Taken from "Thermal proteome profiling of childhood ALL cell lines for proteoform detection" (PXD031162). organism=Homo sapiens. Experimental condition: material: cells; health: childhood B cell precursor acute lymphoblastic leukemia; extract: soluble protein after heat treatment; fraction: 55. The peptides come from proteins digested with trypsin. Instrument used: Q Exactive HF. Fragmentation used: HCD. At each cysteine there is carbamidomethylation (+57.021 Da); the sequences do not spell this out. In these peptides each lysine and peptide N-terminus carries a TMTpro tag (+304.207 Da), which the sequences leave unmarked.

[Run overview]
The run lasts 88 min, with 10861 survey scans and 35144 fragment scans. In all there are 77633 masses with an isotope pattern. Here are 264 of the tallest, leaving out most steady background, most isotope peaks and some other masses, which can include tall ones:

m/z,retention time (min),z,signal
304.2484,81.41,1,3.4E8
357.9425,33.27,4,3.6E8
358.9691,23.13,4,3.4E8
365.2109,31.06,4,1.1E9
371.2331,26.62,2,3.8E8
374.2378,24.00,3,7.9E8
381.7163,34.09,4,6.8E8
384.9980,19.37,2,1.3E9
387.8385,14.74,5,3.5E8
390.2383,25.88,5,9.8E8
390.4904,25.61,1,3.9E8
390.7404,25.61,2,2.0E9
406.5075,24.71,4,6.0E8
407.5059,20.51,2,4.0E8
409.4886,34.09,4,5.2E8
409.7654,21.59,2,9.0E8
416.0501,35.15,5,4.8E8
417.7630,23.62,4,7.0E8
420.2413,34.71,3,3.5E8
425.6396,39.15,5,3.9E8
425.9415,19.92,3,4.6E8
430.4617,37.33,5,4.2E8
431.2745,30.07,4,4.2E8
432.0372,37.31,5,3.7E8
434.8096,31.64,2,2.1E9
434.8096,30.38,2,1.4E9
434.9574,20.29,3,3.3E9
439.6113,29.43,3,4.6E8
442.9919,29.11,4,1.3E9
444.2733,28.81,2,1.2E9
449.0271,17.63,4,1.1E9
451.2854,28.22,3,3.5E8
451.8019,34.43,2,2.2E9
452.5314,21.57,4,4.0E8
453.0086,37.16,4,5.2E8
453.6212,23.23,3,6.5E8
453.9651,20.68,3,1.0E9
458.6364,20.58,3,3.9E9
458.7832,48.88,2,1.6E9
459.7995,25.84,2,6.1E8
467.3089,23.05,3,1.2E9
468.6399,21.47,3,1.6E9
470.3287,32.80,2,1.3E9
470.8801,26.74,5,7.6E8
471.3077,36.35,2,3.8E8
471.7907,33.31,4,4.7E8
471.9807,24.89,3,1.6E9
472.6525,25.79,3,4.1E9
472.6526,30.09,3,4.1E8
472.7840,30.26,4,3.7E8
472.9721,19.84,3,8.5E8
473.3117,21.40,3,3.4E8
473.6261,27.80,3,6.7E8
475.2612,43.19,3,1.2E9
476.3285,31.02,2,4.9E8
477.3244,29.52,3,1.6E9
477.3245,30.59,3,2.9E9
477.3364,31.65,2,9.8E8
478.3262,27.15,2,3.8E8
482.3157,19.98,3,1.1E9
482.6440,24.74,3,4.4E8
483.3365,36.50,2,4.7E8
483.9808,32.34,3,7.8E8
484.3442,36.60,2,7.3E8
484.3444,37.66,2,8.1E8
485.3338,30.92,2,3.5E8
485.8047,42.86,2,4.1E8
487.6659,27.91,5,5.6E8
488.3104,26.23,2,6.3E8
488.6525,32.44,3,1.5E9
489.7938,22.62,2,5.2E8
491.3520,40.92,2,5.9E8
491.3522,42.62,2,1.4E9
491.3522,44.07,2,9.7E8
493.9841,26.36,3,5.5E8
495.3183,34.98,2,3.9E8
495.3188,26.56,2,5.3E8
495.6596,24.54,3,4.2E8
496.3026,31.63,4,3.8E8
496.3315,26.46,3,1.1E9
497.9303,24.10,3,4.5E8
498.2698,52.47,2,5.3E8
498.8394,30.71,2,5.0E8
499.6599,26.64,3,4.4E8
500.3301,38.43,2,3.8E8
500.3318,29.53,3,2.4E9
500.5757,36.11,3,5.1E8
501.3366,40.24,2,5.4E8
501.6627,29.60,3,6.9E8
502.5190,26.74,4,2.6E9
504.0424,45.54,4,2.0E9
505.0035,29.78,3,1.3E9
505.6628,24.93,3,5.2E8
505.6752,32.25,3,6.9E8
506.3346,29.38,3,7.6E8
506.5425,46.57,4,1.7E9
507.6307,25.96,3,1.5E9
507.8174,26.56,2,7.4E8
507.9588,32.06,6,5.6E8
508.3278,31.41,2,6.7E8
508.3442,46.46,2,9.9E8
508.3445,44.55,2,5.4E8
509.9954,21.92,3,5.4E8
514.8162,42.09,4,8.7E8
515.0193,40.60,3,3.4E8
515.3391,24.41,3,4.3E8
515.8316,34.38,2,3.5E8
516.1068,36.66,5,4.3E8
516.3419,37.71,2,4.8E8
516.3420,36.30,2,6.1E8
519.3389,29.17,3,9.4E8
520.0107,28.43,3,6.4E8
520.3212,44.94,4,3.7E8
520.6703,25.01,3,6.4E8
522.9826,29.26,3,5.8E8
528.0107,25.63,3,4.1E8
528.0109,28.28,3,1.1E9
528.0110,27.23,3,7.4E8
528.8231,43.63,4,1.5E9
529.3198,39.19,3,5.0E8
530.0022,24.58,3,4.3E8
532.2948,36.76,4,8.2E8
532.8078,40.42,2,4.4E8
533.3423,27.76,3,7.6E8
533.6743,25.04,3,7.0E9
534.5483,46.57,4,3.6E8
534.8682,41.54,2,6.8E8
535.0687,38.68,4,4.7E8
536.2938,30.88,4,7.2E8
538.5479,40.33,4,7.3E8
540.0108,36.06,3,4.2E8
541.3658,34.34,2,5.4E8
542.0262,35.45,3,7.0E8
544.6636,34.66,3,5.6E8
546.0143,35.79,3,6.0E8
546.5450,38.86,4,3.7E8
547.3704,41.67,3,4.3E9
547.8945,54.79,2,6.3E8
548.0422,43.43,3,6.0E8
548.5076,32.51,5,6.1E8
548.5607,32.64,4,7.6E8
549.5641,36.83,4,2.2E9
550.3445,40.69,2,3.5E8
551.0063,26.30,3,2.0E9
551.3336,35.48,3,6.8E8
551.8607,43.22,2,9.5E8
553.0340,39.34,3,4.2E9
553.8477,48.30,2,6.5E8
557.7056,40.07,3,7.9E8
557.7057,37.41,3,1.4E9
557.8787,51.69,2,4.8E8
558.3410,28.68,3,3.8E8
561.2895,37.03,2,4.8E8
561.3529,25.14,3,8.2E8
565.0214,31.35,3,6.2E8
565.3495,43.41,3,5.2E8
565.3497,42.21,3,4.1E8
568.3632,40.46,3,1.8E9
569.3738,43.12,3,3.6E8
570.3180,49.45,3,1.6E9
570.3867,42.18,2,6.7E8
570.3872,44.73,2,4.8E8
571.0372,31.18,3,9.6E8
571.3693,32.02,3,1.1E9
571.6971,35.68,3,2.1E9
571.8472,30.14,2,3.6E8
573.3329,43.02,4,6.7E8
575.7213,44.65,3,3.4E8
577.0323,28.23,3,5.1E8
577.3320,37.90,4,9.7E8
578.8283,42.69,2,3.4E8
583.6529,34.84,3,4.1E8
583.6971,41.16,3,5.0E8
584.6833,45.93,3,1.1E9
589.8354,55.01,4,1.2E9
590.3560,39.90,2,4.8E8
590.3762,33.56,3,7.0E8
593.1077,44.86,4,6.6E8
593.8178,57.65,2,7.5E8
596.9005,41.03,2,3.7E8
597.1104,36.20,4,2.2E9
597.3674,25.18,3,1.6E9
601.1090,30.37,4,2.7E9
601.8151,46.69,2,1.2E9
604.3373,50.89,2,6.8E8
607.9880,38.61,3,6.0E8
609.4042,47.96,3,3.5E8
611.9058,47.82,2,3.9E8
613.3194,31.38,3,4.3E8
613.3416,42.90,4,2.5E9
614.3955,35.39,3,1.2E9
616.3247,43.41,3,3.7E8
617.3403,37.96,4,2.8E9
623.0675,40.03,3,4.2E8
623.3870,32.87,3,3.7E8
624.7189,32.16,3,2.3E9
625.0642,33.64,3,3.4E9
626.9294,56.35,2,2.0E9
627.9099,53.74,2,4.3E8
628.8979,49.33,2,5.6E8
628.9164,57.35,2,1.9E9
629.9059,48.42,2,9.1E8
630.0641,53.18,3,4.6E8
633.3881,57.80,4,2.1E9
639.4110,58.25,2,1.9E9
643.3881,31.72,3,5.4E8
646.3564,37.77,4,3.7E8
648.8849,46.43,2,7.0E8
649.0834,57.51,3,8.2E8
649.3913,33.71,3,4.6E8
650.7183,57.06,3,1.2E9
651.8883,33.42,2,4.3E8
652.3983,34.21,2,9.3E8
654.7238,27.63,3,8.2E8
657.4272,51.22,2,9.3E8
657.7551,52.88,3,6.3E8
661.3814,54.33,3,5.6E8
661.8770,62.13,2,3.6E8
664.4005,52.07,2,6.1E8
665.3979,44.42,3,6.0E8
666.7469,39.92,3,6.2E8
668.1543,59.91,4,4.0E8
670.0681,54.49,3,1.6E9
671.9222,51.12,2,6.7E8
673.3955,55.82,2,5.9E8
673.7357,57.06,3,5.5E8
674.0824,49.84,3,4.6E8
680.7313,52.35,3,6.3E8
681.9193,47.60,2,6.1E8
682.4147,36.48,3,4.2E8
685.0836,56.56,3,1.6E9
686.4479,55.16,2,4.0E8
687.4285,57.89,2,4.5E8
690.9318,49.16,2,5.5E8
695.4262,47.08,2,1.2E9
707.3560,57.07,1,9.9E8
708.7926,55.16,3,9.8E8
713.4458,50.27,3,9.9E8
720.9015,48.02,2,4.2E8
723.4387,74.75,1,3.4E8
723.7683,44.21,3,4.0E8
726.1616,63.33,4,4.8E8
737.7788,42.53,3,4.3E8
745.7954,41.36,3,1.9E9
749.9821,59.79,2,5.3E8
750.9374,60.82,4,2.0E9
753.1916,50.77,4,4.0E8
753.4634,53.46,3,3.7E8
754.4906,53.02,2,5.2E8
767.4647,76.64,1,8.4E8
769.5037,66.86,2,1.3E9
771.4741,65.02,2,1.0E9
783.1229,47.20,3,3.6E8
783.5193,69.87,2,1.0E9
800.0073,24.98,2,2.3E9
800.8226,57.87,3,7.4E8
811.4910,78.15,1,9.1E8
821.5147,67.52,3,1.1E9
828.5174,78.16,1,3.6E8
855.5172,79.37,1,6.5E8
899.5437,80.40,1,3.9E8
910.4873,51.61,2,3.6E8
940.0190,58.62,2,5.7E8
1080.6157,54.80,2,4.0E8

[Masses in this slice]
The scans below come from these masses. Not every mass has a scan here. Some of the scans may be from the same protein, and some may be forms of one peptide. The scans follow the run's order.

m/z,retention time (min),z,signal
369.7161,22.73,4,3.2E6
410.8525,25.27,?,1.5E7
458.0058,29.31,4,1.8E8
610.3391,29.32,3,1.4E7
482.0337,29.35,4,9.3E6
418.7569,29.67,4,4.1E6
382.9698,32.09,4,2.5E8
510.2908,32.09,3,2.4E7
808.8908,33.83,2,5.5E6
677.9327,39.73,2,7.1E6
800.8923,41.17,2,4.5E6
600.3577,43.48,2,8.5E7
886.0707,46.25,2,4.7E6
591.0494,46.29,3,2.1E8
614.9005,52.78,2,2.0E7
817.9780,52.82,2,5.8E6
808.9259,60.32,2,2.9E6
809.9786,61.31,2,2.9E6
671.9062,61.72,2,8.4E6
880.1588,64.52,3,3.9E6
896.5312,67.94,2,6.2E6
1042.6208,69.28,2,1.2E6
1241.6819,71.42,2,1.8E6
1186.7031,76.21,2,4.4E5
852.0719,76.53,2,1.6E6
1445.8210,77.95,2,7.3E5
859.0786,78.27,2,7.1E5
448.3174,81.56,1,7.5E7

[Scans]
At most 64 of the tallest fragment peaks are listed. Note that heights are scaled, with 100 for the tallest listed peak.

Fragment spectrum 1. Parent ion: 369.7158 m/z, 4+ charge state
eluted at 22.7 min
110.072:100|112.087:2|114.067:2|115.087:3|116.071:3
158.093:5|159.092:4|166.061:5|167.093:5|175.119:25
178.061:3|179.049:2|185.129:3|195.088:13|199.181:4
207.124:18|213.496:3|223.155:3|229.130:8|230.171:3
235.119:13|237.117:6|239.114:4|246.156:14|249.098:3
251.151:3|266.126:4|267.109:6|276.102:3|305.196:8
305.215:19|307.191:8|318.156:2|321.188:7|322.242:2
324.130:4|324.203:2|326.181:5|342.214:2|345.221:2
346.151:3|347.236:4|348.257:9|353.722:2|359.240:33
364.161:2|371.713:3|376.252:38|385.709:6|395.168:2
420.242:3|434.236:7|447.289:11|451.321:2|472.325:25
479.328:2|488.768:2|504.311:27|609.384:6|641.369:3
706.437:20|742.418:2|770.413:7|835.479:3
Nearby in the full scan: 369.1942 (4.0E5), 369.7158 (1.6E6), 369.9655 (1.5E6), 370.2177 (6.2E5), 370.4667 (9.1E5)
Potential peptides: {"AAGHEPHLLAR": "99%"}
Protein: 4-hydroxyphenylpyruvate dioxygenase-like protein (HPDL, Q96IR7)
Ion assignments:
ion	m/z
immonium H	110.072
immonium R-NH3	112.087
y1-NH3	158.093
GH-CO internal	167.093
y1	175.119
LA internal	185.129
GH internal	195.088
PH-CO internal	207.124
HL-CO internal	223.155
y2-NH3	229.130
PH internal	235.119
HE-CO internal	239.114
y2	246.156
HE-H2O internal	249.098
HL internal	251.151
AGH internal	266.126
HE internal	267.109
y5²⁺	305.196
intact tag	305.215
b4²⁺	321.188
GHE internal	324.130
y3-NH3	342.214
HEP-H2O internal	346.151
a1	348.257
y6²⁺	353.722
y3	359.240
HEP internal	364.161
b1	376.252
b5²⁺	385.709
AGHE internal	395.168
b6²⁺	434.236
b2	447.289
y4	472.325
b3	504.311
y5	609.384
b4	641.369
y6	706.437
a5	742.418
b5	770.413
y7	835.479

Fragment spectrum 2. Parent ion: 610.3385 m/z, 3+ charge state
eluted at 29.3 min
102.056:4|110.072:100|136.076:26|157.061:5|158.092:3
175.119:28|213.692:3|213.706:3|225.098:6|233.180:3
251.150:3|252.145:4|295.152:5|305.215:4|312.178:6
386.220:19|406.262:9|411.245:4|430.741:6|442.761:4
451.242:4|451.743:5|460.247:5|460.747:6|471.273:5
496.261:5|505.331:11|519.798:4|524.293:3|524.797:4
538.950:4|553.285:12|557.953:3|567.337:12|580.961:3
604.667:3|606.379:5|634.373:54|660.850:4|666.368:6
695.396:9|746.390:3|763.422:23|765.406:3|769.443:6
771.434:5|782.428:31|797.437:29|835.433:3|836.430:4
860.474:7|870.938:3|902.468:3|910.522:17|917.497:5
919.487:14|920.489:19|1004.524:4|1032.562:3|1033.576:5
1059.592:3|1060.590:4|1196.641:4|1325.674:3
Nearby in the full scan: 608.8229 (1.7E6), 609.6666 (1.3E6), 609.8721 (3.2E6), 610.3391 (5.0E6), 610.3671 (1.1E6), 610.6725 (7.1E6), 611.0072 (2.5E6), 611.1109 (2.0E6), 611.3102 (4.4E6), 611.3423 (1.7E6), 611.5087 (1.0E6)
Potential peptides: {"TVEYLHSQGVVHR": "99%"}
Protein: Ribosomal protein S6 kinase alpha-1 (RPS6KA1, Q15418)
Ion assignments:
ion	m/z
immonium E	102.056
immonium H	110.072
immonium Y	136.076
y1-NH3	158.092
y1	175.119
HS internal	225.098
LH internal	251.150
y2-NH3	295.152
intact tag	305.215
y2	312.178
b1	406.262
y3	411.245
y8-H2O²⁺	451.242
y8²⁺	460.247
y8²⁺ iso1	460.747
b2	505.331
b6²⁺	524.293
b6²⁺ iso1	524.797
y5	567.337
prec-NH3³⁺	604.667
a3	606.379
b3	634.373
y6	695.396
y7-NH3	765.406
a4	769.443
y7	782.428
b4	797.437
y8-NH3	902.468
b5	910.522
y8	919.487
y9	1032.562

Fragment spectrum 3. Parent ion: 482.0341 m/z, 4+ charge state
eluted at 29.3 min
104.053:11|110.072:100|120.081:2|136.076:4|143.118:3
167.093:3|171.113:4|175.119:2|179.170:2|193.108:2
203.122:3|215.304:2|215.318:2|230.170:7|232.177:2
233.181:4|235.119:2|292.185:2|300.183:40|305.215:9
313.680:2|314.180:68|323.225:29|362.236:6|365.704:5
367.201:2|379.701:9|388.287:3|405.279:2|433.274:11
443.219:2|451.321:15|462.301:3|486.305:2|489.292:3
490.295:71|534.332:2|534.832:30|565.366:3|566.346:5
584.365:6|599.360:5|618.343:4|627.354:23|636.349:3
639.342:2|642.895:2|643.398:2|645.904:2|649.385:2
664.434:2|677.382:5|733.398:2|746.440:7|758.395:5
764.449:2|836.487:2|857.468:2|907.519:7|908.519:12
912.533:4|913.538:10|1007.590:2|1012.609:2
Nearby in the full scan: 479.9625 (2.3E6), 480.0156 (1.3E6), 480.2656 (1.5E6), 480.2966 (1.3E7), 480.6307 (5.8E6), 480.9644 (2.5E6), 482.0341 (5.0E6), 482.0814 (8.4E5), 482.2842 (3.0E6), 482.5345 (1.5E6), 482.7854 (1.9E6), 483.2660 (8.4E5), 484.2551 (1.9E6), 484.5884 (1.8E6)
Potential peptides: {"GATKTVCM[Oxidation]K with an M+1 precursor": "25%", "something unlisted": "75%"}
Protein: Eukaryotic translation initiation factor 2-alpha kinase 1 (EIF2AK1, Q9BQI3), if the peptide is right
Ion assignments:
ion	m/z
immonium M	104.053
intact tag	305.215
b1	362.236
y3²⁺	379.701
a2	405.279
b2	433.274
y1	451.321
b5²⁺	534.332
b5²⁺ iso1	534.832
y7²⁺	746.440
y3	758.395
y4	857.468

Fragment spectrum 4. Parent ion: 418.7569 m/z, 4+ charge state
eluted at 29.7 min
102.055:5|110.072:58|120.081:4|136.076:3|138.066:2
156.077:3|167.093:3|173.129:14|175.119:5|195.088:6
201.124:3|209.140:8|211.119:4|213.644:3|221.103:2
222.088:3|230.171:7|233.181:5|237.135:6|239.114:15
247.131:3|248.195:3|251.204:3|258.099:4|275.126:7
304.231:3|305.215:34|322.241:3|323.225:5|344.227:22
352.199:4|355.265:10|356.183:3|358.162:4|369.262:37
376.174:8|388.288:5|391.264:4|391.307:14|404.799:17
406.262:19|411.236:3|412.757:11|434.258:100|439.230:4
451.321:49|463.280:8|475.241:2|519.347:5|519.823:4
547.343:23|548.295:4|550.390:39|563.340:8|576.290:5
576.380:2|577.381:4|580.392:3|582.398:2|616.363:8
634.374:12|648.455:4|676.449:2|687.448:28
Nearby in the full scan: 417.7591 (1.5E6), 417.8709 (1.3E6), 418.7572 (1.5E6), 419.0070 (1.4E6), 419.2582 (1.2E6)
Potential peptides: {"EISITHHVK": "99%"}
Protein: Ribosomal protein S6 kinase alpha-1 (RPS6KA1, Q15418)
Ion assignments:
ion	m/z
immonium E	102.055
immonium H	110.072
IS-CO internal	173.129
IS internal	201.124
HV-CO internal	209.140
TH-CO internal	211.119
TH-H2O internal	221.103
HV internal	237.135
TH internal	239.114
HH-CO internal	247.131
HH internal	275.126
intact tag	305.215
y3²⁺	344.227
ITH internal	352.199
THH-H2O internal	358.162
THH internal	376.174
a1	406.262
y4²⁺	412.757
b1	434.258
SITH internal	439.230
y1	451.321
y5²⁺	463.280
THHV internal	475.241
a2	519.347
y6²⁺	519.823
b2	547.343
y2	550.390
y7²⁺	563.340
b3-H2O	616.363
b3	634.374
y3	687.448

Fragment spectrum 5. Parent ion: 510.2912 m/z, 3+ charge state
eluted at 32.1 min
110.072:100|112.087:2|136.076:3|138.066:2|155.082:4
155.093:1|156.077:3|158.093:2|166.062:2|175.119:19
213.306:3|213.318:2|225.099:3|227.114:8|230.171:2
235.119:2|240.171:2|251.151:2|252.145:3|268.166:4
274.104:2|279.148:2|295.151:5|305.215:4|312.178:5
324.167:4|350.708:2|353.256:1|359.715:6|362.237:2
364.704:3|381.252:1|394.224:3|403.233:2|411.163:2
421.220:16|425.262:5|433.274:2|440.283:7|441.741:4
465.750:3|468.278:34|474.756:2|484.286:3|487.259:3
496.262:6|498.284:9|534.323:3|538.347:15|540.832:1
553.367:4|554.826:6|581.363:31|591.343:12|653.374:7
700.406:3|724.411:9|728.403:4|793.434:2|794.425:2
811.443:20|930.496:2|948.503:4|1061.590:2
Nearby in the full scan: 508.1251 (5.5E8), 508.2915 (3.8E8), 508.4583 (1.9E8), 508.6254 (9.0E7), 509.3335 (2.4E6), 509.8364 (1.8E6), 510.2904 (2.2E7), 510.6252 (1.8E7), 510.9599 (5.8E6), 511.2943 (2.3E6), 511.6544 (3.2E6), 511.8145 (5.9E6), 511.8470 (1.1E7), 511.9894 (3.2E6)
Potential peptides: {"YIHSADIIHR": "99%"}
Protein: Mitogen-activated protein kinase 14 (MAPK14, Q16539)
Ion assignments:
ion	m/z
immonium H	110.072
immonium R-NH3	112.087
immonium Y	136.076
y1-NH3	158.093
y1	175.119
HS internal	225.099
IH internal	251.151
SAD internal	274.104
y2-NH3	295.151
intact tag	305.215
y2	312.178
b3-H2O²⁺	350.708
b3²⁺	359.715
b4-H2O²⁺	394.224
b4²⁺	403.233
HSAD internal	411.163
y3	425.262
a1	440.283
y8-H2O²⁺	465.750
b1	468.278
y8²⁺	474.756
b6-H2O²⁺	487.259
b6²⁺	496.262
y4	538.347
a2	553.367
b2	581.363
y5	653.374
b3-H2O	700.406
y6	724.411
y7-H2O	793.434
y7	811.443
y8-H2O	930.496
y8	948.503
y9	1061.590

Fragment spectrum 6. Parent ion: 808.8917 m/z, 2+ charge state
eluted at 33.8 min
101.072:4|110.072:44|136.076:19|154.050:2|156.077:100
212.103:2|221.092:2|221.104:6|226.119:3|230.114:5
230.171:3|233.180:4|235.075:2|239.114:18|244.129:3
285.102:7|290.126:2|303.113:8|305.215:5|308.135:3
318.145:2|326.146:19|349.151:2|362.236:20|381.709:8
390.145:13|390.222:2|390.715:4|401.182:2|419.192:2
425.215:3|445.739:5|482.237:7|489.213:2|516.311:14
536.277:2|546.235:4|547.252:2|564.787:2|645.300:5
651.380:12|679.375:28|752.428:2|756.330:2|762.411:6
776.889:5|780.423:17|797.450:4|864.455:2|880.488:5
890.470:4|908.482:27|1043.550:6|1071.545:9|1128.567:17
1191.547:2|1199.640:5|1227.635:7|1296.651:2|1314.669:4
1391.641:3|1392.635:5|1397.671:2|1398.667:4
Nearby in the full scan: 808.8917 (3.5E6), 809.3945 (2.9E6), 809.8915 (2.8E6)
Potential peptides: {"GPGYTQYGVSM[Oxidation]H": "99%"}
Protein: DNA-directed RNA polymerase I subunit RPA2 (POLR1B, Q9H9Y6)
Ion assignments:
ion	m/z
immonium Q	101.072
immonium H	110.072
immonium Y	136.076
y1	156.077
TQ-H2O internal	212.103
GY internal	221.092
GVS-H2O internal	226.119
TQ internal	230.114
SM[Oxidation] internal	235.075
y2-CH4SO	239.114
GVS internal	244.129
y2-H2O	285.102
y2	303.113
intact tag	305.215
PGY internal	318.145
y3-CH4SO	326.146
QYG internal	349.151
b1	362.236
y3	390.145
PGYT internal	419.192
y4-CH4SO	425.215
y5-CH4SO	482.237
y4	489.213
b3	516.311
y5	546.235
PGYTQ internal	547.252
y6-CH4SO	645.300
a4	651.380
b4	679.375
a5	752.428
b5-H2O	762.411
prec-CH4SO²⁺	776.889
b5	780.423
a6	880.488
b6-H2O	890.470
b6	908.482
a7	1043.550
b7	1071.545
b8	1128.567
y11-CH4SO	1191.547
a9	1199.640
b9	1227.635
b10-H2O	1296.651
b10	1314.669

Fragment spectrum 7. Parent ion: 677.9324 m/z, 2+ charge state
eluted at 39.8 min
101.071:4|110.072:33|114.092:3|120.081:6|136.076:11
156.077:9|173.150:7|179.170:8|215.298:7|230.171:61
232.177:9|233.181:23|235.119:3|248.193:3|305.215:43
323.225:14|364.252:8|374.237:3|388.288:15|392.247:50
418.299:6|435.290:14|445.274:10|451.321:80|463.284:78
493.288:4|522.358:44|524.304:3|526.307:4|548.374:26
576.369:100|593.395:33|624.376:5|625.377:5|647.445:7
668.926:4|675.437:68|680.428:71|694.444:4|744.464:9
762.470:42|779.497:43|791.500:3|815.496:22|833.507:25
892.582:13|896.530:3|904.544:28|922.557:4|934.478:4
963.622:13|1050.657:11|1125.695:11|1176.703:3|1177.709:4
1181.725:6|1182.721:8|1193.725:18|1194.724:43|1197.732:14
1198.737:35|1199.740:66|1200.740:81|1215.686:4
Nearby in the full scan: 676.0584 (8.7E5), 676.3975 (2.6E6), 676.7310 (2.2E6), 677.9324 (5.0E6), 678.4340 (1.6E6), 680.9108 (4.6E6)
Potential peptides: {"SAIVSAAK": "99%"}
Protein: Cytosol aminopeptidase (LAP3, P28838)
Ion assignments:
ion	m/z
intact tag	305.215
a1	364.252
b1	392.247
a2	435.290
b2-H2O	445.274
y1	451.321
b2	463.284
y2	522.358
a3	548.374
b3	576.369
y3	593.395
a4	647.445
prec-H2O²⁺	668.926
b4	675.437
y4	680.428
b5-H2O	744.464
b5	762.470
y5	779.497
b6-H2O	815.496
b6	833.507
y6	892.582
b7	904.544
y7	963.622

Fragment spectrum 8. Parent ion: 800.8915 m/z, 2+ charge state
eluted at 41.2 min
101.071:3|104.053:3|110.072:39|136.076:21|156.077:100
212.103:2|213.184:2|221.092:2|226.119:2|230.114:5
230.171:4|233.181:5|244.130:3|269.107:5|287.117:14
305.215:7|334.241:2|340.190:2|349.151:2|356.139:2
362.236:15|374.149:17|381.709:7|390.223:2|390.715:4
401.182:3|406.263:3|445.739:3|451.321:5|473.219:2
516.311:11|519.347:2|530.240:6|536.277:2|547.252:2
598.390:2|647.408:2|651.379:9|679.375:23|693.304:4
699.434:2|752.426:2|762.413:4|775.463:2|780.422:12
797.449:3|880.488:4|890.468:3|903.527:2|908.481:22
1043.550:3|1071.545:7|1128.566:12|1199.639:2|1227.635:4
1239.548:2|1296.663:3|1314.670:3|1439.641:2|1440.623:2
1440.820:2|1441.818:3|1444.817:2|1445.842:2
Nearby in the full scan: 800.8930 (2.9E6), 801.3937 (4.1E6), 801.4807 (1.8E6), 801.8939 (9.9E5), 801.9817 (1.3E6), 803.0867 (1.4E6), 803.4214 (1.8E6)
Against scan 6, the neutral mass is about 16.00 Da lighter. Shared peaks include that scan's b4, b5, b6, b7, b8, b9, b10 and y1. Shifted by that mass: that scan's y2 to 287.117, y3 to 374.149, y4 to 473.219, y5 to 530.240.
Potential peptides: {"GPGYTQYGVSMH": "99%"}
Protein: DNA-directed RNA polymerase I subunit RPA2 (POLR1B, Q9H9Y6)
Ion assignments:
ion	m/z
immonium Q	101.071
immonium M	104.053
immonium H	110.072
immonium Y	136.076
y1	156.077
TQ-H2O internal	212.103
GY internal	221.092
GVS-H2O internal	226.119
TQ internal	230.114
GVS internal	244.130
y2-H2O	269.107
y2	287.117
intact tag	305.215
a1	334.241
QYG internal	349.151
y3-H2O	356.139
b1	362.236
y3	374.149
y4	473.219
b3	516.311
y5	530.240
PGYTQ internal	547.252
a4	651.379
b4	679.375
y6	693.304
a5	752.426
b5-H2O	762.413
b5	780.422
a6	880.488
b6-H2O	890.468
b6	908.481
a7	1043.550
b7	1071.545
b8	1128.566
a9	1199.639
b9	1227.635
y11	1239.548
b10-H2O	1296.663
b10	1314.670

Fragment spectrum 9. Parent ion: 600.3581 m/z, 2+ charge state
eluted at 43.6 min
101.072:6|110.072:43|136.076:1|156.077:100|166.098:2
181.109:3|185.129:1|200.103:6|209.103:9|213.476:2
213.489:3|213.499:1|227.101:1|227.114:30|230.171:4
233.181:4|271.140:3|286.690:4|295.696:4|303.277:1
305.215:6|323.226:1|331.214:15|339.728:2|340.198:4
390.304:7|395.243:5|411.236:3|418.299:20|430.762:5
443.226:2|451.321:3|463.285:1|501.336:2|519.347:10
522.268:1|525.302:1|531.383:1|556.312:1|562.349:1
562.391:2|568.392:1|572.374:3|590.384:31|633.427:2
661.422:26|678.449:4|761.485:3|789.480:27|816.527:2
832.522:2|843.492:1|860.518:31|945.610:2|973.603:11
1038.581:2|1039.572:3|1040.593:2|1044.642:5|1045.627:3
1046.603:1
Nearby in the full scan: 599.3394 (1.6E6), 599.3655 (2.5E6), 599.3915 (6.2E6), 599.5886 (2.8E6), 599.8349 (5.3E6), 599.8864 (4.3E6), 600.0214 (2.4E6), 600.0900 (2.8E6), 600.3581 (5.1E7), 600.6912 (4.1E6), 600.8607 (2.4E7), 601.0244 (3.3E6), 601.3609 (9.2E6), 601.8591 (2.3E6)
Potential peptides: {"ITAAQALAH": "99%"}
Protein: Mitogen-activated protein kinase 14 (MAPK14, Q16539)
Ion assignments:
ion	m/z
immonium Q	101.072
immonium H	110.072
y1	156.077
AL internal	185.129
AQ internal	200.103
y2-H2O	209.103
y2	227.114
AAQ internal	271.140
intact tag	305.215
y3	340.198
a1	390.304
y4	411.236
b1	418.299
b2-H2O	501.336
b2	519.347
y5-NH3	522.268
a3	562.391
b3-H2O	572.374
b3	590.384
a4	633.427
b4	661.422
a5	761.485
b5	789.480
a6	832.522
b6-NH3	843.492
b6	860.518
a7	945.610
b7	973.603
b8	1044.642

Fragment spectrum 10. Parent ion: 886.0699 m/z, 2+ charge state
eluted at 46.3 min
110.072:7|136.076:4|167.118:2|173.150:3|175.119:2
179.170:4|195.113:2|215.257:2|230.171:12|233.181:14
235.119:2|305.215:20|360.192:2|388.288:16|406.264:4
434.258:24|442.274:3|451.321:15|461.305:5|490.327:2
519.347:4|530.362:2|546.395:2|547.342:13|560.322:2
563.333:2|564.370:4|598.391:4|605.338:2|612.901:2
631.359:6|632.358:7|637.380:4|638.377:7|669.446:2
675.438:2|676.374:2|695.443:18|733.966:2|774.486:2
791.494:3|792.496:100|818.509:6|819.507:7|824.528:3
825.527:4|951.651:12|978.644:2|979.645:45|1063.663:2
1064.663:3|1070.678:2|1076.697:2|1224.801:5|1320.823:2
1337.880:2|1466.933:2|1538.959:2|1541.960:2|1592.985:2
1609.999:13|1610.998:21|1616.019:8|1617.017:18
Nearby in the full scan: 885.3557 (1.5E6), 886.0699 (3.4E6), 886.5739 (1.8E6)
Potential peptides: {"EIKPPFK": "99%"}
Protein: Ribosomal protein S6 kinase alpha-1 (RPS6KA1, Q15418) (or a close relative)
Ion assignments:
ion	m/z
PP-CO internal	167.118
PP internal	195.113
intact tag	305.215
a1	406.264
b1	434.258
y1	451.321
a2	519.347
KP internal	530.362
IK internal	546.395
b2	547.342
y2	598.391
y5²⁺	612.901
y6²⁺	669.446
y3	695.443
y4-H2O	774.486
y4	792.496
a3	951.651
b3	979.645
b4	1076.697
y5	1224.801
b6	1320.823
y6	1337.880

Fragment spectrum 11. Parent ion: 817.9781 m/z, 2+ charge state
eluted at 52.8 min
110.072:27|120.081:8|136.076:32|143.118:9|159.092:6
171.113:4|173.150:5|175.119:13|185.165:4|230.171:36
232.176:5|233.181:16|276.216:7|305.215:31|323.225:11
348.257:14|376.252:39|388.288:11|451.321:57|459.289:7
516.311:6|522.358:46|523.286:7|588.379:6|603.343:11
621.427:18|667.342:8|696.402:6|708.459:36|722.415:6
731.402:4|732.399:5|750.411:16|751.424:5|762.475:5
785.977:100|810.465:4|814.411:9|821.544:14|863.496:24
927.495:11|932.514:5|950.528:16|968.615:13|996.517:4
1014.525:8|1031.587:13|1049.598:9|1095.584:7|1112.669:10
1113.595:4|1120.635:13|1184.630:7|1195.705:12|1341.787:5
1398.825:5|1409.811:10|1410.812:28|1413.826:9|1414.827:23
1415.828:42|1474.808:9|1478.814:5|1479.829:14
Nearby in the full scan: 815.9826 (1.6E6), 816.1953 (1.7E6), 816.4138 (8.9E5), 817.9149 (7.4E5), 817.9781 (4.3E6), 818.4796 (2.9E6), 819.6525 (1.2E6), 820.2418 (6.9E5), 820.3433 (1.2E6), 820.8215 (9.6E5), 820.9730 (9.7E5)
Potential peptides: {"AM[Oxidation]GSFLSVAK": "99%"}
Protein: Cytosol aminopeptidase (LAP3, P28838)
Ion assignments:
ion	m/z
immonium F	120.081
intact tag	305.215
a1	348.257
b1	376.252
y1	451.321
b2-CH4SO	459.289
b3-CH4SO	516.311
y2	522.358
b2	523.286
b4-CH4SO	603.343
y3	621.427
b4	667.342
y4	708.459
b5-CH4SO	750.411
prec-CH4SO²⁺	785.977
b5	814.411
y5	821.544
b6-CH4SO	863.496
b6	927.495
b7-CH4SO	950.528
y6	968.615
b7-H2O	996.517
b7	1014.525
b8-CH4SO	1049.598
b8-H2O	1095.584
y8	1112.669
b8	1113.595
b9-CH4SO	1120.635
b9	1184.630
y9-CH4SO	1195.705

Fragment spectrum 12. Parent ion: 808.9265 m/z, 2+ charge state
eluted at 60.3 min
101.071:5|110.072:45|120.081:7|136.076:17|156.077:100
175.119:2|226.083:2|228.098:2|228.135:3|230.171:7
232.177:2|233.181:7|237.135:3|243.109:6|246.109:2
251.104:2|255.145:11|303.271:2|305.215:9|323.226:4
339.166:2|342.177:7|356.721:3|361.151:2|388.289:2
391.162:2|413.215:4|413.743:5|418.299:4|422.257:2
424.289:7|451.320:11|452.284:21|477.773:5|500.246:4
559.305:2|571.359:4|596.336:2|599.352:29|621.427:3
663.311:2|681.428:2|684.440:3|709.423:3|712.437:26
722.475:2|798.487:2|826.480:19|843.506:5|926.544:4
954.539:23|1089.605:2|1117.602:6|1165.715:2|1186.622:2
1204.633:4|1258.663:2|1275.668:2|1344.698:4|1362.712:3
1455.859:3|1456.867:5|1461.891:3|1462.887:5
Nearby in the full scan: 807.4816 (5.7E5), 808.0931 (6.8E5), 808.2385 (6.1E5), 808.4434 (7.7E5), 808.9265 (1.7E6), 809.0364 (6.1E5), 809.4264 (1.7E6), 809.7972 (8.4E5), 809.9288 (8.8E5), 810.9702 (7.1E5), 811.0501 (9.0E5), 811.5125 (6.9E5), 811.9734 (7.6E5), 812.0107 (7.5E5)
Potential peptides: {"FFLNQYSASVH": "99%"}
Protein: Acidic fibroblast growth factor intracellular-binding protein (FIBP, O43427)
Ion assignments:
ion	m/z
immonium Q	101.071
immonium H	110.072
immonium F	120.081
immonium Y	136.076
y1	156.077
SAS-H2O internal	228.098
LN internal	228.135
y2-H2O	237.135
NQ internal	243.109
SAS internal	246.109
YS internal	251.104
y2	255.145
intact tag	305.215
y3	342.177
y4	413.215
a1	424.289
b1	452.284
y5	500.246
a2	571.359
b2	599.352
y6	663.311
a3	684.440
b3	712.437
a4	798.487
b4	826.480
a5	926.544
b5	954.539
a6	1089.605
b6	1117.602
b7-H2O	1186.622
b7	1204.633
b8	1275.668
b9-H2O	1344.698
b9	1362.712

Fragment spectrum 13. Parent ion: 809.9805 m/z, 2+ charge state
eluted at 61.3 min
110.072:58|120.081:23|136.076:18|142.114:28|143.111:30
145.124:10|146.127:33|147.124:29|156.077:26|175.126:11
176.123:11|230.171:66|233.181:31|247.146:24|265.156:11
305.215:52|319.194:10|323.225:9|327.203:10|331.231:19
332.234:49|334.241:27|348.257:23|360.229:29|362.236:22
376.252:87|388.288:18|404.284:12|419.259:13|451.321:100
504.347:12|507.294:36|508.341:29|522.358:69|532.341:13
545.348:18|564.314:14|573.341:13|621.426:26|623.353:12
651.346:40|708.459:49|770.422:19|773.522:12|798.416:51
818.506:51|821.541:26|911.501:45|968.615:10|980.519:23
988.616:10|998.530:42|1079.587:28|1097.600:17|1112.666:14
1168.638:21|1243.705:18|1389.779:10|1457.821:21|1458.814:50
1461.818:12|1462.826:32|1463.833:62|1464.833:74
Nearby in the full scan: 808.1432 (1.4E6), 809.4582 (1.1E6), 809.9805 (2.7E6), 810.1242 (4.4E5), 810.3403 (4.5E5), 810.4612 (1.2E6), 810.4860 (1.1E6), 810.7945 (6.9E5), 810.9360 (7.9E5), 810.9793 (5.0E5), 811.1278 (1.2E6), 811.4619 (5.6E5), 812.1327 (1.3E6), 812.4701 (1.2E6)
Compared with scan 11, this peptide measures about 16.00 Da lighter. Recurring here: scan 11's b1, y1, y2, y3, y4, y5, y6 and y8. Moved by the same mass: scan 11's b2 to 507.294, b4 to 651.346, b5 to 798.416, b6 to 911.501, b7 to 998.530.
Potential peptides: {"AMGSFLSVAK": "99%"}
Protein: Cytosol aminopeptidase (LAP3, P28838)
Ion assignments:
ion	m/z
immonium F	120.081
intact tag	305.215
a1	348.257
b1	376.252
y1	451.321
y2-H2O	504.347
b2	507.294
y2	522.358
b3	564.314
y3	621.426
a4	623.353
b4	651.346
y4	708.459
a5	770.422
b5	798.416
y5	821.541
b6	911.501
y6	968.615
b7-H2O	980.519
b7	998.530
b8-H2O	1079.587
b8	1097.600
y8	1112.666
b9	1168.638
y9	1243.705

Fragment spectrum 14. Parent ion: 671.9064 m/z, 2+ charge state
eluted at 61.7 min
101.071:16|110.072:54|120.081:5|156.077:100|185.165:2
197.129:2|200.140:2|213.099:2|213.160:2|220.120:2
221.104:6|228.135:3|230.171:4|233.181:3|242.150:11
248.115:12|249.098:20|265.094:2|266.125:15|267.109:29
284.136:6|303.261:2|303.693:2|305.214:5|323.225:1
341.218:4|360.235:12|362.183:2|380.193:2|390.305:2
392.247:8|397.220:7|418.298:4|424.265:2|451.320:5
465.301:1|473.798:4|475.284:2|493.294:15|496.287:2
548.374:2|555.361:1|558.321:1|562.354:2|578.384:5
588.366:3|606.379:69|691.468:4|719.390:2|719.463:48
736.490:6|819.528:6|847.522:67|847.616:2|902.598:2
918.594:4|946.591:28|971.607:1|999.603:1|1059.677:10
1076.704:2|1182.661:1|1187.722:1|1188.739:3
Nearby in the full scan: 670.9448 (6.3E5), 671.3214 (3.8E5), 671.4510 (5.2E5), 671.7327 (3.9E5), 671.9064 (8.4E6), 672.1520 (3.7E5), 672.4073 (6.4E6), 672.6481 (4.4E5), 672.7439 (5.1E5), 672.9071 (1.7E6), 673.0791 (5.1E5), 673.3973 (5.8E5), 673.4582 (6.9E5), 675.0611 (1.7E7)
Potential peptides: {"STLLQVLQH": "99%"}
Protein: Tetratricopeptide repeat protein 4 (TTC4, O95801)
Ion assignments:
ion	m/z
immonium Q	101.071
immonium H	110.072
y1	156.077
VL-CO internal	185.165
QV-CO internal	200.140
VL internal	213.160
QV internal	228.135
LQ internal	242.150
y2-H2O	266.125
y2-NH3	267.109
y2	284.136
intact tag	305.214
LQV internal	341.218
y3-NH3	380.193
b1	392.247
y3	397.220
a2	465.301
b2-H2O	475.284
b2	493.294
y4	496.287
a3	578.384
b3-H2O	588.366
b3	606.379
a4	691.468
b4	719.463
a5	819.528
b5	847.522
a6	918.594
b6	946.591
b7	1059.677

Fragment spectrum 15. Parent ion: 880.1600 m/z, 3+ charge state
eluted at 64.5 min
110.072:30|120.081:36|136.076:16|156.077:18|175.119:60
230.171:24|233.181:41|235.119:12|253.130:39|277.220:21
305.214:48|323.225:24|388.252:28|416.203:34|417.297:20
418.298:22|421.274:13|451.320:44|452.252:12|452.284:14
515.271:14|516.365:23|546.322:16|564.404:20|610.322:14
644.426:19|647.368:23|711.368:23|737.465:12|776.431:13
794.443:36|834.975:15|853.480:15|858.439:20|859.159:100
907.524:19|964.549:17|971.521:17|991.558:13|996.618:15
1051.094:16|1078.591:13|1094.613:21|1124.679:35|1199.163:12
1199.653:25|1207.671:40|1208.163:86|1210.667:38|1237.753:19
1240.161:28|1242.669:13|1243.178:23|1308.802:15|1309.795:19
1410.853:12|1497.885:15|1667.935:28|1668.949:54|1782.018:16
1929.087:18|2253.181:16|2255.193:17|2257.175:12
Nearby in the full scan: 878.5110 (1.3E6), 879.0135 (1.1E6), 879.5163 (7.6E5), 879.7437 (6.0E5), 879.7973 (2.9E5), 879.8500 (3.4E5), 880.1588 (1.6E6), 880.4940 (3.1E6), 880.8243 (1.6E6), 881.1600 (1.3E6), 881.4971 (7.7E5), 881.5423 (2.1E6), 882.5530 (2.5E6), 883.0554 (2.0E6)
Potential peptides: {"M[Oxidation]SATFIGNSTAIQELFKR": "55%", "M[Oxidation]ASTFIGNSTAIQELFKR": "30%"}
Different peptides fit this precursor.
Protein: Tubulin beta-4B chain (TUBB4B, P68371) (or a close relative), if the peptide is right
Ion assignments for the leading candidate:
ion	m/z
immonium F	120.081
y1	175.119
intact tag	305.214
b1	452.252
b3-CH4SO	546.322
b3	610.322
b4-CH4SO	647.368
b4	711.368
y3-NH3	737.465
b5-CH4SO	794.443
b5	858.439
b6-CH4SO	907.524
y14²⁺	964.549
b6	971.521
y5	996.618
b8-CH4SO	1078.591
y6	1124.679
y7	1237.753
y8	1308.802
y8 iso1	1309.795
y12	1667.935
y12 iso1	1668.949

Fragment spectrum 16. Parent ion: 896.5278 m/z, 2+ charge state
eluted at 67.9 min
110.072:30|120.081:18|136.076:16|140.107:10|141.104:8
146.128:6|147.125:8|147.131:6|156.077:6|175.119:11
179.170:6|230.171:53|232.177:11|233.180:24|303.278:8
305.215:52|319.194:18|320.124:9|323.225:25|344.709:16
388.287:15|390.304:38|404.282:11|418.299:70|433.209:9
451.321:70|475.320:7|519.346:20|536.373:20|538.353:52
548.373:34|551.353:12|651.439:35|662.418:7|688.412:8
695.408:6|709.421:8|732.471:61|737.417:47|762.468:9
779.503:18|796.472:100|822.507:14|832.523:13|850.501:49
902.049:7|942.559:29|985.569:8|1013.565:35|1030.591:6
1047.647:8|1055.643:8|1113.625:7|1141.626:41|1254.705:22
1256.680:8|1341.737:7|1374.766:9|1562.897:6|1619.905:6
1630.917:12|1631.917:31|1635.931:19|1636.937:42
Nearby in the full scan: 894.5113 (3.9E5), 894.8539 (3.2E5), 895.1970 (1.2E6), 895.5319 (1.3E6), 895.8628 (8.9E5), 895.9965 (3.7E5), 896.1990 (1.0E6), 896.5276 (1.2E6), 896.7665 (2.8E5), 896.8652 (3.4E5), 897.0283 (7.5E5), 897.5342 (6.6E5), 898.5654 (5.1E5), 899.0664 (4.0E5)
Potential peptides: {"LTW[Dioxidation]LYQLSK": "90%"}
Protein: Cullin-1 (CUL1, Q13616)
Ion assignments:
ion	m/z
immonium Y	136.076
intact tag	305.215
TW[Dioxidation] internal	320.124
a1	390.304
b1	418.299
TW[Dioxidation]L internal	433.209
y1	451.321
b2	519.346
y2	538.353
y3	651.439
a3	709.421
b3	737.417
y4-NH3	762.468
y4	779.503
a4	822.507
b4	850.501
y5	942.559
a5	985.569
b5	1013.565
y6	1055.643
a6	1113.625
b6	1141.626
b7	1254.705
y7-NH3	1256.680
b8	1341.737
y8	1374.766

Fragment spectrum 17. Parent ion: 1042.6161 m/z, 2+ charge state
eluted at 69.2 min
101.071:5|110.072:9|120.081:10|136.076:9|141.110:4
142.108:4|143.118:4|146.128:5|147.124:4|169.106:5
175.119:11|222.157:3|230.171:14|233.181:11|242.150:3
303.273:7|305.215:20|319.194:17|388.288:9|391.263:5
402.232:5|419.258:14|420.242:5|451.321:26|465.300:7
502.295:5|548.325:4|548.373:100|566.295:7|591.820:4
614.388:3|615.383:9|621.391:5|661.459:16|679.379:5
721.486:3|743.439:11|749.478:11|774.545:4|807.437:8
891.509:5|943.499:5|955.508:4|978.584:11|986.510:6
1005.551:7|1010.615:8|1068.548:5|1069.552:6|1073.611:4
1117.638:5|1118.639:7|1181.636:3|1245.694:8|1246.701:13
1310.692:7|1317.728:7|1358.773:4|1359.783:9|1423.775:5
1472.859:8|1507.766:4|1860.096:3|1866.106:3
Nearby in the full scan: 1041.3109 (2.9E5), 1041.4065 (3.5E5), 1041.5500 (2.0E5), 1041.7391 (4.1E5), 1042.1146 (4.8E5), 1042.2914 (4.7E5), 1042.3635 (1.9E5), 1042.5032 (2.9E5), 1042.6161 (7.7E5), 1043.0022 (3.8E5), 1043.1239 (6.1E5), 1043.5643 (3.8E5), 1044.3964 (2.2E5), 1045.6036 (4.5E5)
Potential peptides: {"NM[Oxidation]LQFNLQ[Deamidated]ILPK": "50%", "NM[Oxidation]LQFNLQILPK with an M+1 precursor": "40%"}
The extra dalton could be deamidation or an isotope peak.
Protein: Eukaryotic translation initiation factor 3 subunit D (EIF3D, O15371)
Ion assignments for the leading candidate:
ion	m/z
immonium Q	101.071
immonium F	120.081
intact tag	305.215
a1	391.263
b1	419.258
y1	451.321
b2-CH4SO	502.295
y2	548.373
b2	566.295
b3-CH4SO	615.383
y3	661.459
b3	679.379
b4-CH4SO	743.439
y4	774.545
b4	807.437
prec-CH4SO²⁺	1010.615
b6	1068.548
b6 iso1	1069.552
b7-CH4SO	1117.638
b7	1181.636
b9	1423.775

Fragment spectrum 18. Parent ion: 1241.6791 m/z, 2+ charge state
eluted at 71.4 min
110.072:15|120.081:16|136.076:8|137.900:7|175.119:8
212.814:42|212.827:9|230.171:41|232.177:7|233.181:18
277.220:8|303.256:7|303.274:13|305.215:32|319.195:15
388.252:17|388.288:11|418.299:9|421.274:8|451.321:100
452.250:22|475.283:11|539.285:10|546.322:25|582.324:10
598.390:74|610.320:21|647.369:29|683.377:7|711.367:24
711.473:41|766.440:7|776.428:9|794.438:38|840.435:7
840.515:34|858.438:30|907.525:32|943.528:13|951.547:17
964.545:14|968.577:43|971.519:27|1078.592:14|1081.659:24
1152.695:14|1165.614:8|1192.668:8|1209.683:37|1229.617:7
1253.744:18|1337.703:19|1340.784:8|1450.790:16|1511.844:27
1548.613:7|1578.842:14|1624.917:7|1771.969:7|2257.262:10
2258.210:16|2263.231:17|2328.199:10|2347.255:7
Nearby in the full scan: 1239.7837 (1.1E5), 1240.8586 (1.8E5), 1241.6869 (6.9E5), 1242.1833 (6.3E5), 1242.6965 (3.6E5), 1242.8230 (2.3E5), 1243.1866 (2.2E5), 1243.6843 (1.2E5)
Potential peptides: {"M[Oxidation]SATFIGNSTAIQELFK": "85%", "something unlisted": "15%"}
Ion assignments:
ion	m/z
immonium F	120.081
intact tag	305.215
y1	451.321
b1	452.250
b2-CH4SO	475.283
b2	539.285
b3-CH4SO	546.322
a3	582.324
y2	598.390
b3	610.320
b4-CH4SO	647.369
a4	683.377
b4	711.367
y3	711.473
b5-CH4SO	794.438
y4	840.515
b5	858.438
b6-CH4SO	907.525
a6	943.528
y5-NH3	951.547
b7-CH4SO	964.545
y5	968.577
b6	971.519
b8-CH4SO	1078.592
y6	1081.659
y7	1152.695
b9-CH4SO	1165.614
prec-CH4SO²⁺	1209.683
b9	1229.617
y8	1253.744
b11-CH4SO	1337.703
y9	1340.784
b12-CH4SO	1450.790
y11	1511.844
b13-CH4SO	1578.842
y12	1624.917

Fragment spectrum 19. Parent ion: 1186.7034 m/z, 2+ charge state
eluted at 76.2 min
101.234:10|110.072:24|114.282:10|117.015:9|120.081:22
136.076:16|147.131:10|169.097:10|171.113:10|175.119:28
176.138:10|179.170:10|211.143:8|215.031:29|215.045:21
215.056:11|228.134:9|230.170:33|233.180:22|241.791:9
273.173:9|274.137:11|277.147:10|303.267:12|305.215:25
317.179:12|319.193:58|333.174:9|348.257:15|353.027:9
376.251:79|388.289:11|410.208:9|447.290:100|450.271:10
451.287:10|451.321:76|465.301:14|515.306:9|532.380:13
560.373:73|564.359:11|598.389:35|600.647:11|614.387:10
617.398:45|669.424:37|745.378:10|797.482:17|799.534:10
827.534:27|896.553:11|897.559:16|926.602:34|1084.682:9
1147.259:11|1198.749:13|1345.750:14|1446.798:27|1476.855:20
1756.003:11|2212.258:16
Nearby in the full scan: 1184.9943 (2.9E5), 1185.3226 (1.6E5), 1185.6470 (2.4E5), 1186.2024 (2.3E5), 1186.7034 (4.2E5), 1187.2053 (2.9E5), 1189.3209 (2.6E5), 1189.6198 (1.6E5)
Potential peptides: {"AALGPLVTGLYDVQAFK with an M+1 precursor": "99%"}
Protein: Uridine 5'-monophosphate synthase (UMPS, P11172)
Ion assignments:
ion	m/z
immonium F	120.081
immonium Y	136.076
LG internal	171.113
PL internal	211.143
VQ internal	228.134
intact tag	305.215
a1	348.257
b1	376.251
b2	447.290
y1	451.321
a3	532.380
b3	560.373
y2	598.389
b4	617.398
y3	669.424
y4	797.482
a6	799.534
b6	827.534
y5	896.553
y5 iso1	897.559
b7	926.602
b9	1084.682
b15-H2O	1756.003

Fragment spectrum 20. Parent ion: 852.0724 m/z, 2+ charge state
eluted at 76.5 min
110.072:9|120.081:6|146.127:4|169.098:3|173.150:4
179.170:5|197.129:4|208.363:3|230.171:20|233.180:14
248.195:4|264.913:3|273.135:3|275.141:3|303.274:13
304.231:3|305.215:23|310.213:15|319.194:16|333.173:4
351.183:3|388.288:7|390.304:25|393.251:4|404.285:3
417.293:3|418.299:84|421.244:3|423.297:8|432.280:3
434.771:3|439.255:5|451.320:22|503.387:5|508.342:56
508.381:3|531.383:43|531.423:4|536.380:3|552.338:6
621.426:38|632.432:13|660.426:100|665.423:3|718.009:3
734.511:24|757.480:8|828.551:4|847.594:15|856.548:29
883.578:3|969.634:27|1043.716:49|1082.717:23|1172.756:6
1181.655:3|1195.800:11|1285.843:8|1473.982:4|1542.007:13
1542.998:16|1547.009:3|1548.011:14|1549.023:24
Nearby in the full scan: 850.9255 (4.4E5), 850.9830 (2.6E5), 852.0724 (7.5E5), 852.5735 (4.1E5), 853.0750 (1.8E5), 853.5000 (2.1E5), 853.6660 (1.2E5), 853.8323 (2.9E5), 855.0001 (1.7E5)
Potential peptides: {"LLEPVLLLGK": "99%"}
Protein: Small ribosomal subunit protein uS9 (RPS16, P62249)
Ion assignments:
ion	m/z
PV internal	197.129
intact tag	305.215
PVL internal	310.213
a1	390.304
b1	418.299
PVLL internal	423.297
LEPV internal	439.255
y1	451.320
a2	503.387
y2	508.342
b2	531.383
PVLLL internal	536.380
y3	621.426
a3	632.432
b3	660.426
y4	734.511
b4	757.480
a5	828.551
y5	847.594
b5	856.548
b6	969.634
y7	1043.716
b7	1082.717
y8	1172.756
b8	1195.800
y9	1285.843

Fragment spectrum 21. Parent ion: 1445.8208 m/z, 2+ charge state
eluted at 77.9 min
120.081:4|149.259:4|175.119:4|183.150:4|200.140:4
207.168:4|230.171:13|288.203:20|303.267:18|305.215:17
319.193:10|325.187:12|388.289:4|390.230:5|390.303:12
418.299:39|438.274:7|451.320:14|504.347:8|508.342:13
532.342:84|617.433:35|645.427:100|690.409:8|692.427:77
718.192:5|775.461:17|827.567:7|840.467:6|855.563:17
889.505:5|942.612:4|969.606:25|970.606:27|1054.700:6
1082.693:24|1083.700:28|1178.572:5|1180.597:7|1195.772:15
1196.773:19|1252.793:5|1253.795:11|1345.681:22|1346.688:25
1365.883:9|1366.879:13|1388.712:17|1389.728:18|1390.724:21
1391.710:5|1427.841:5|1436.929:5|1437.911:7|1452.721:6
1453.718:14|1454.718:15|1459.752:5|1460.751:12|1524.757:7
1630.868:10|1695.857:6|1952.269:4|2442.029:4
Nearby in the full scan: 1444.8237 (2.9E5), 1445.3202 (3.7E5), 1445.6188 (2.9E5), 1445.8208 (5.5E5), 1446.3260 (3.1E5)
Potential peptides: {"LNLPINIIGLAPLCENM[Oxidation]PSGK with an M+2 precursor": "95%"}
Protein: Cytosol aminopeptidase (LAP3, P28838)
Ion assignments:
ion	m/z
intact tag	305.215
NLP internal	325.187
a1	390.303
b1	418.299
NLPI internal	438.274
y1	451.320
a2	504.347
y2	508.342
b2	532.342
a3	617.433
b3	645.427
y4	692.427
y5-CH4SO	775.461
a5	827.567
b5	855.563
y6-CH4SO	889.505
b6	969.606
b6 iso1	970.606
a7	1054.700
b7	1082.693
b7 iso1	1083.700
b8	1195.772
b8 iso1	1196.773
b9	1252.793
b9 iso1	1253.795
b10	1365.883
b10 iso1	1366.879
y10-CH4SO	1388.712
y10-CH4SO iso1	1389.728
y10-CH4SO iso2	1390.724
b11	1436.929
y10	1452.721
y10 iso1	1453.718
y10 iso2	1454.718
y11-CH4SO	1459.752
y11-CH4SO iso1	1460.751

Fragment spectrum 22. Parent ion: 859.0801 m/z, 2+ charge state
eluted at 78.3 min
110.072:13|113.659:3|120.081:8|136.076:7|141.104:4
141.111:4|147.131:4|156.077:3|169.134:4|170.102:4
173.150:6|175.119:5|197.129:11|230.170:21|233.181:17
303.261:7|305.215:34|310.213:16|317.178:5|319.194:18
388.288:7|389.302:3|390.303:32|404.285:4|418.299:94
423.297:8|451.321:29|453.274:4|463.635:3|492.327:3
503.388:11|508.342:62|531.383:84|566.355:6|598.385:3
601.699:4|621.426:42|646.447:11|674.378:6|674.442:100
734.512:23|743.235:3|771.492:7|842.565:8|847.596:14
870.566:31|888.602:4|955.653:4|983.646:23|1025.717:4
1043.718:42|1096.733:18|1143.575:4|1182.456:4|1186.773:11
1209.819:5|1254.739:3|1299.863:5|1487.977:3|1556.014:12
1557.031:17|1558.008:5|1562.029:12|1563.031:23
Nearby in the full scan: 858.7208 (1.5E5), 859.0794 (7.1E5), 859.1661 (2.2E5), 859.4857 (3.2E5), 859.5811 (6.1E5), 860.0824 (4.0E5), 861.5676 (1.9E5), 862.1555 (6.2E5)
Relative to scan 20, the neutral mass is about 14.02 Da heavier. Shared peaks include scan 20's b1, b2, y1, y2, y3, y4, y5 and y7. Shifted by that mass: scan 20's b3 to 674.442, b4 to 771.492, b5 to 870.566, b6 to 983.646, b7 to 1096.733.
Potential peptides: {"LLE[Methyl]PVLLLGK": "90%"}
Protein: Small ribosomal subunit protein uS9 (RPS16, P62249)
Ion assignments:
ion	m/z
PV-CO internal	169.134
PV internal	197.129
intact tag	305.215
PVL internal	310.213
a1	390.303
b1	418.299
PVLL internal	423.297
y1	451.321
LE[Methyl]PV internal	453.274
a2	503.388
y2	508.342
b2	531.383
y3	621.426
a3	646.447
b3	674.442
y4	734.512
b4	771.492
a5	842.565
y5	847.596
b5	870.566
a6	955.653
b6	983.646
y7	1043.718
b7	1096.733
y8	1186.773
b8	1209.819
y9	1299.863

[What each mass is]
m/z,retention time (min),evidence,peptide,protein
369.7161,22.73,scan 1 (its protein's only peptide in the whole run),AAGHEPHLLAR,HPDL (rests on one peptide)
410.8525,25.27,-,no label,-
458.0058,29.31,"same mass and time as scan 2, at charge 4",TVEYLHSQGVVHR,RPS6KA1
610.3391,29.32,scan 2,TVEYLHSQGVVHR,RPS6KA1
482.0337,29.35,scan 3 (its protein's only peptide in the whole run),GATKTVCM[Oxidation]K with an M+1 precursor (only a guess),"EIF2AK1, if the peptide is right (rests on one peptide)"
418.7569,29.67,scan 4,EISITHHVK,RPS6KA1
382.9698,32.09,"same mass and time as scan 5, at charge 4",YIHSADIIHR,MAPK14
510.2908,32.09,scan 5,YIHSADIIHR,MAPK14
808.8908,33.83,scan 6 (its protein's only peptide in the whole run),GPGYTQYGVSM[Oxidation]H,POLR1B (rests on one peptide)
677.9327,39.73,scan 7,SAIVSAAK,LAP3
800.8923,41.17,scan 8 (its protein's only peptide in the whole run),GPGYTQYGVSMH,POLR1B (rests on one peptide)
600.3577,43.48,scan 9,ITAAQALAH,MAPK14
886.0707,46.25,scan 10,EIKPPFK,RPS6KA1 (or a close relative)
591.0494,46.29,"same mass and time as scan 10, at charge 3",EIKPPFK,RPS6KA1 (or a close relative)
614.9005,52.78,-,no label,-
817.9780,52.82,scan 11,AM[Oxidation]GSFLSVAK,LAP3
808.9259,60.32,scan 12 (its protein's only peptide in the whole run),FFLNQYSASVH,FIBP (rests on one peptide)
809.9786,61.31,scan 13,AMGSFLSVAK,LAP3
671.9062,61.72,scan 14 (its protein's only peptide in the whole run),STLLQVLQH,TTC4 (rests on one peptide)
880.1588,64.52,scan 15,M[Oxidation]SATFIGNSTAIQELFKR (uncertain),"TUBB4B (or a close relative), if the peptide is right"
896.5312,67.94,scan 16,LTW[Dioxidation]LYQLSK,CUL1
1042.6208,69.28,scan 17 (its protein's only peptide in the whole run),NM[Oxidation]LQFNLQ[Deamidated]ILPK (uncertain),EIF3D (rests on one peptide)
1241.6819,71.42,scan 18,M[Oxidation]SATFIGNSTAIQELFK,-
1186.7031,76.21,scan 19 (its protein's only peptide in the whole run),AALGPLVTGLYDVQAFK with an M+1 precursor,UMPS (rests on one peptide)
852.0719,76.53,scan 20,LLEPVLLLGK,RPS16
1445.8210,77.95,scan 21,LNLPINIIGLAPLCENM[Oxidation]PSGK with an M+2 precursor,LAP3
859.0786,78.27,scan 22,LLE[Methyl]PVLLLGK,RPS16
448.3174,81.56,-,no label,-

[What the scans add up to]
- Scans 2, 4 and 10: 3 peptides of Ribosomal protein S6 kinase alpha-1 (RPS6KA1, Q15418). These scans cover residues 43-51, 333-339 and 522-534 of its 735 residues. 1 of the peptides could also come from a close relative.
- Scans 5 and 9: 2 peptides of Mitogen-activated protein kinase 14 (MAPK14, Q16539). These scans cover residues 140-149 and 297-305 of its 360 residues.
- Scans 7, 11, 13 and 21: 3 peptides of Cytosol aminopeptidase (LAP3, P28838). These scans cover residues 244-253 and 314-342 of its 519 residues.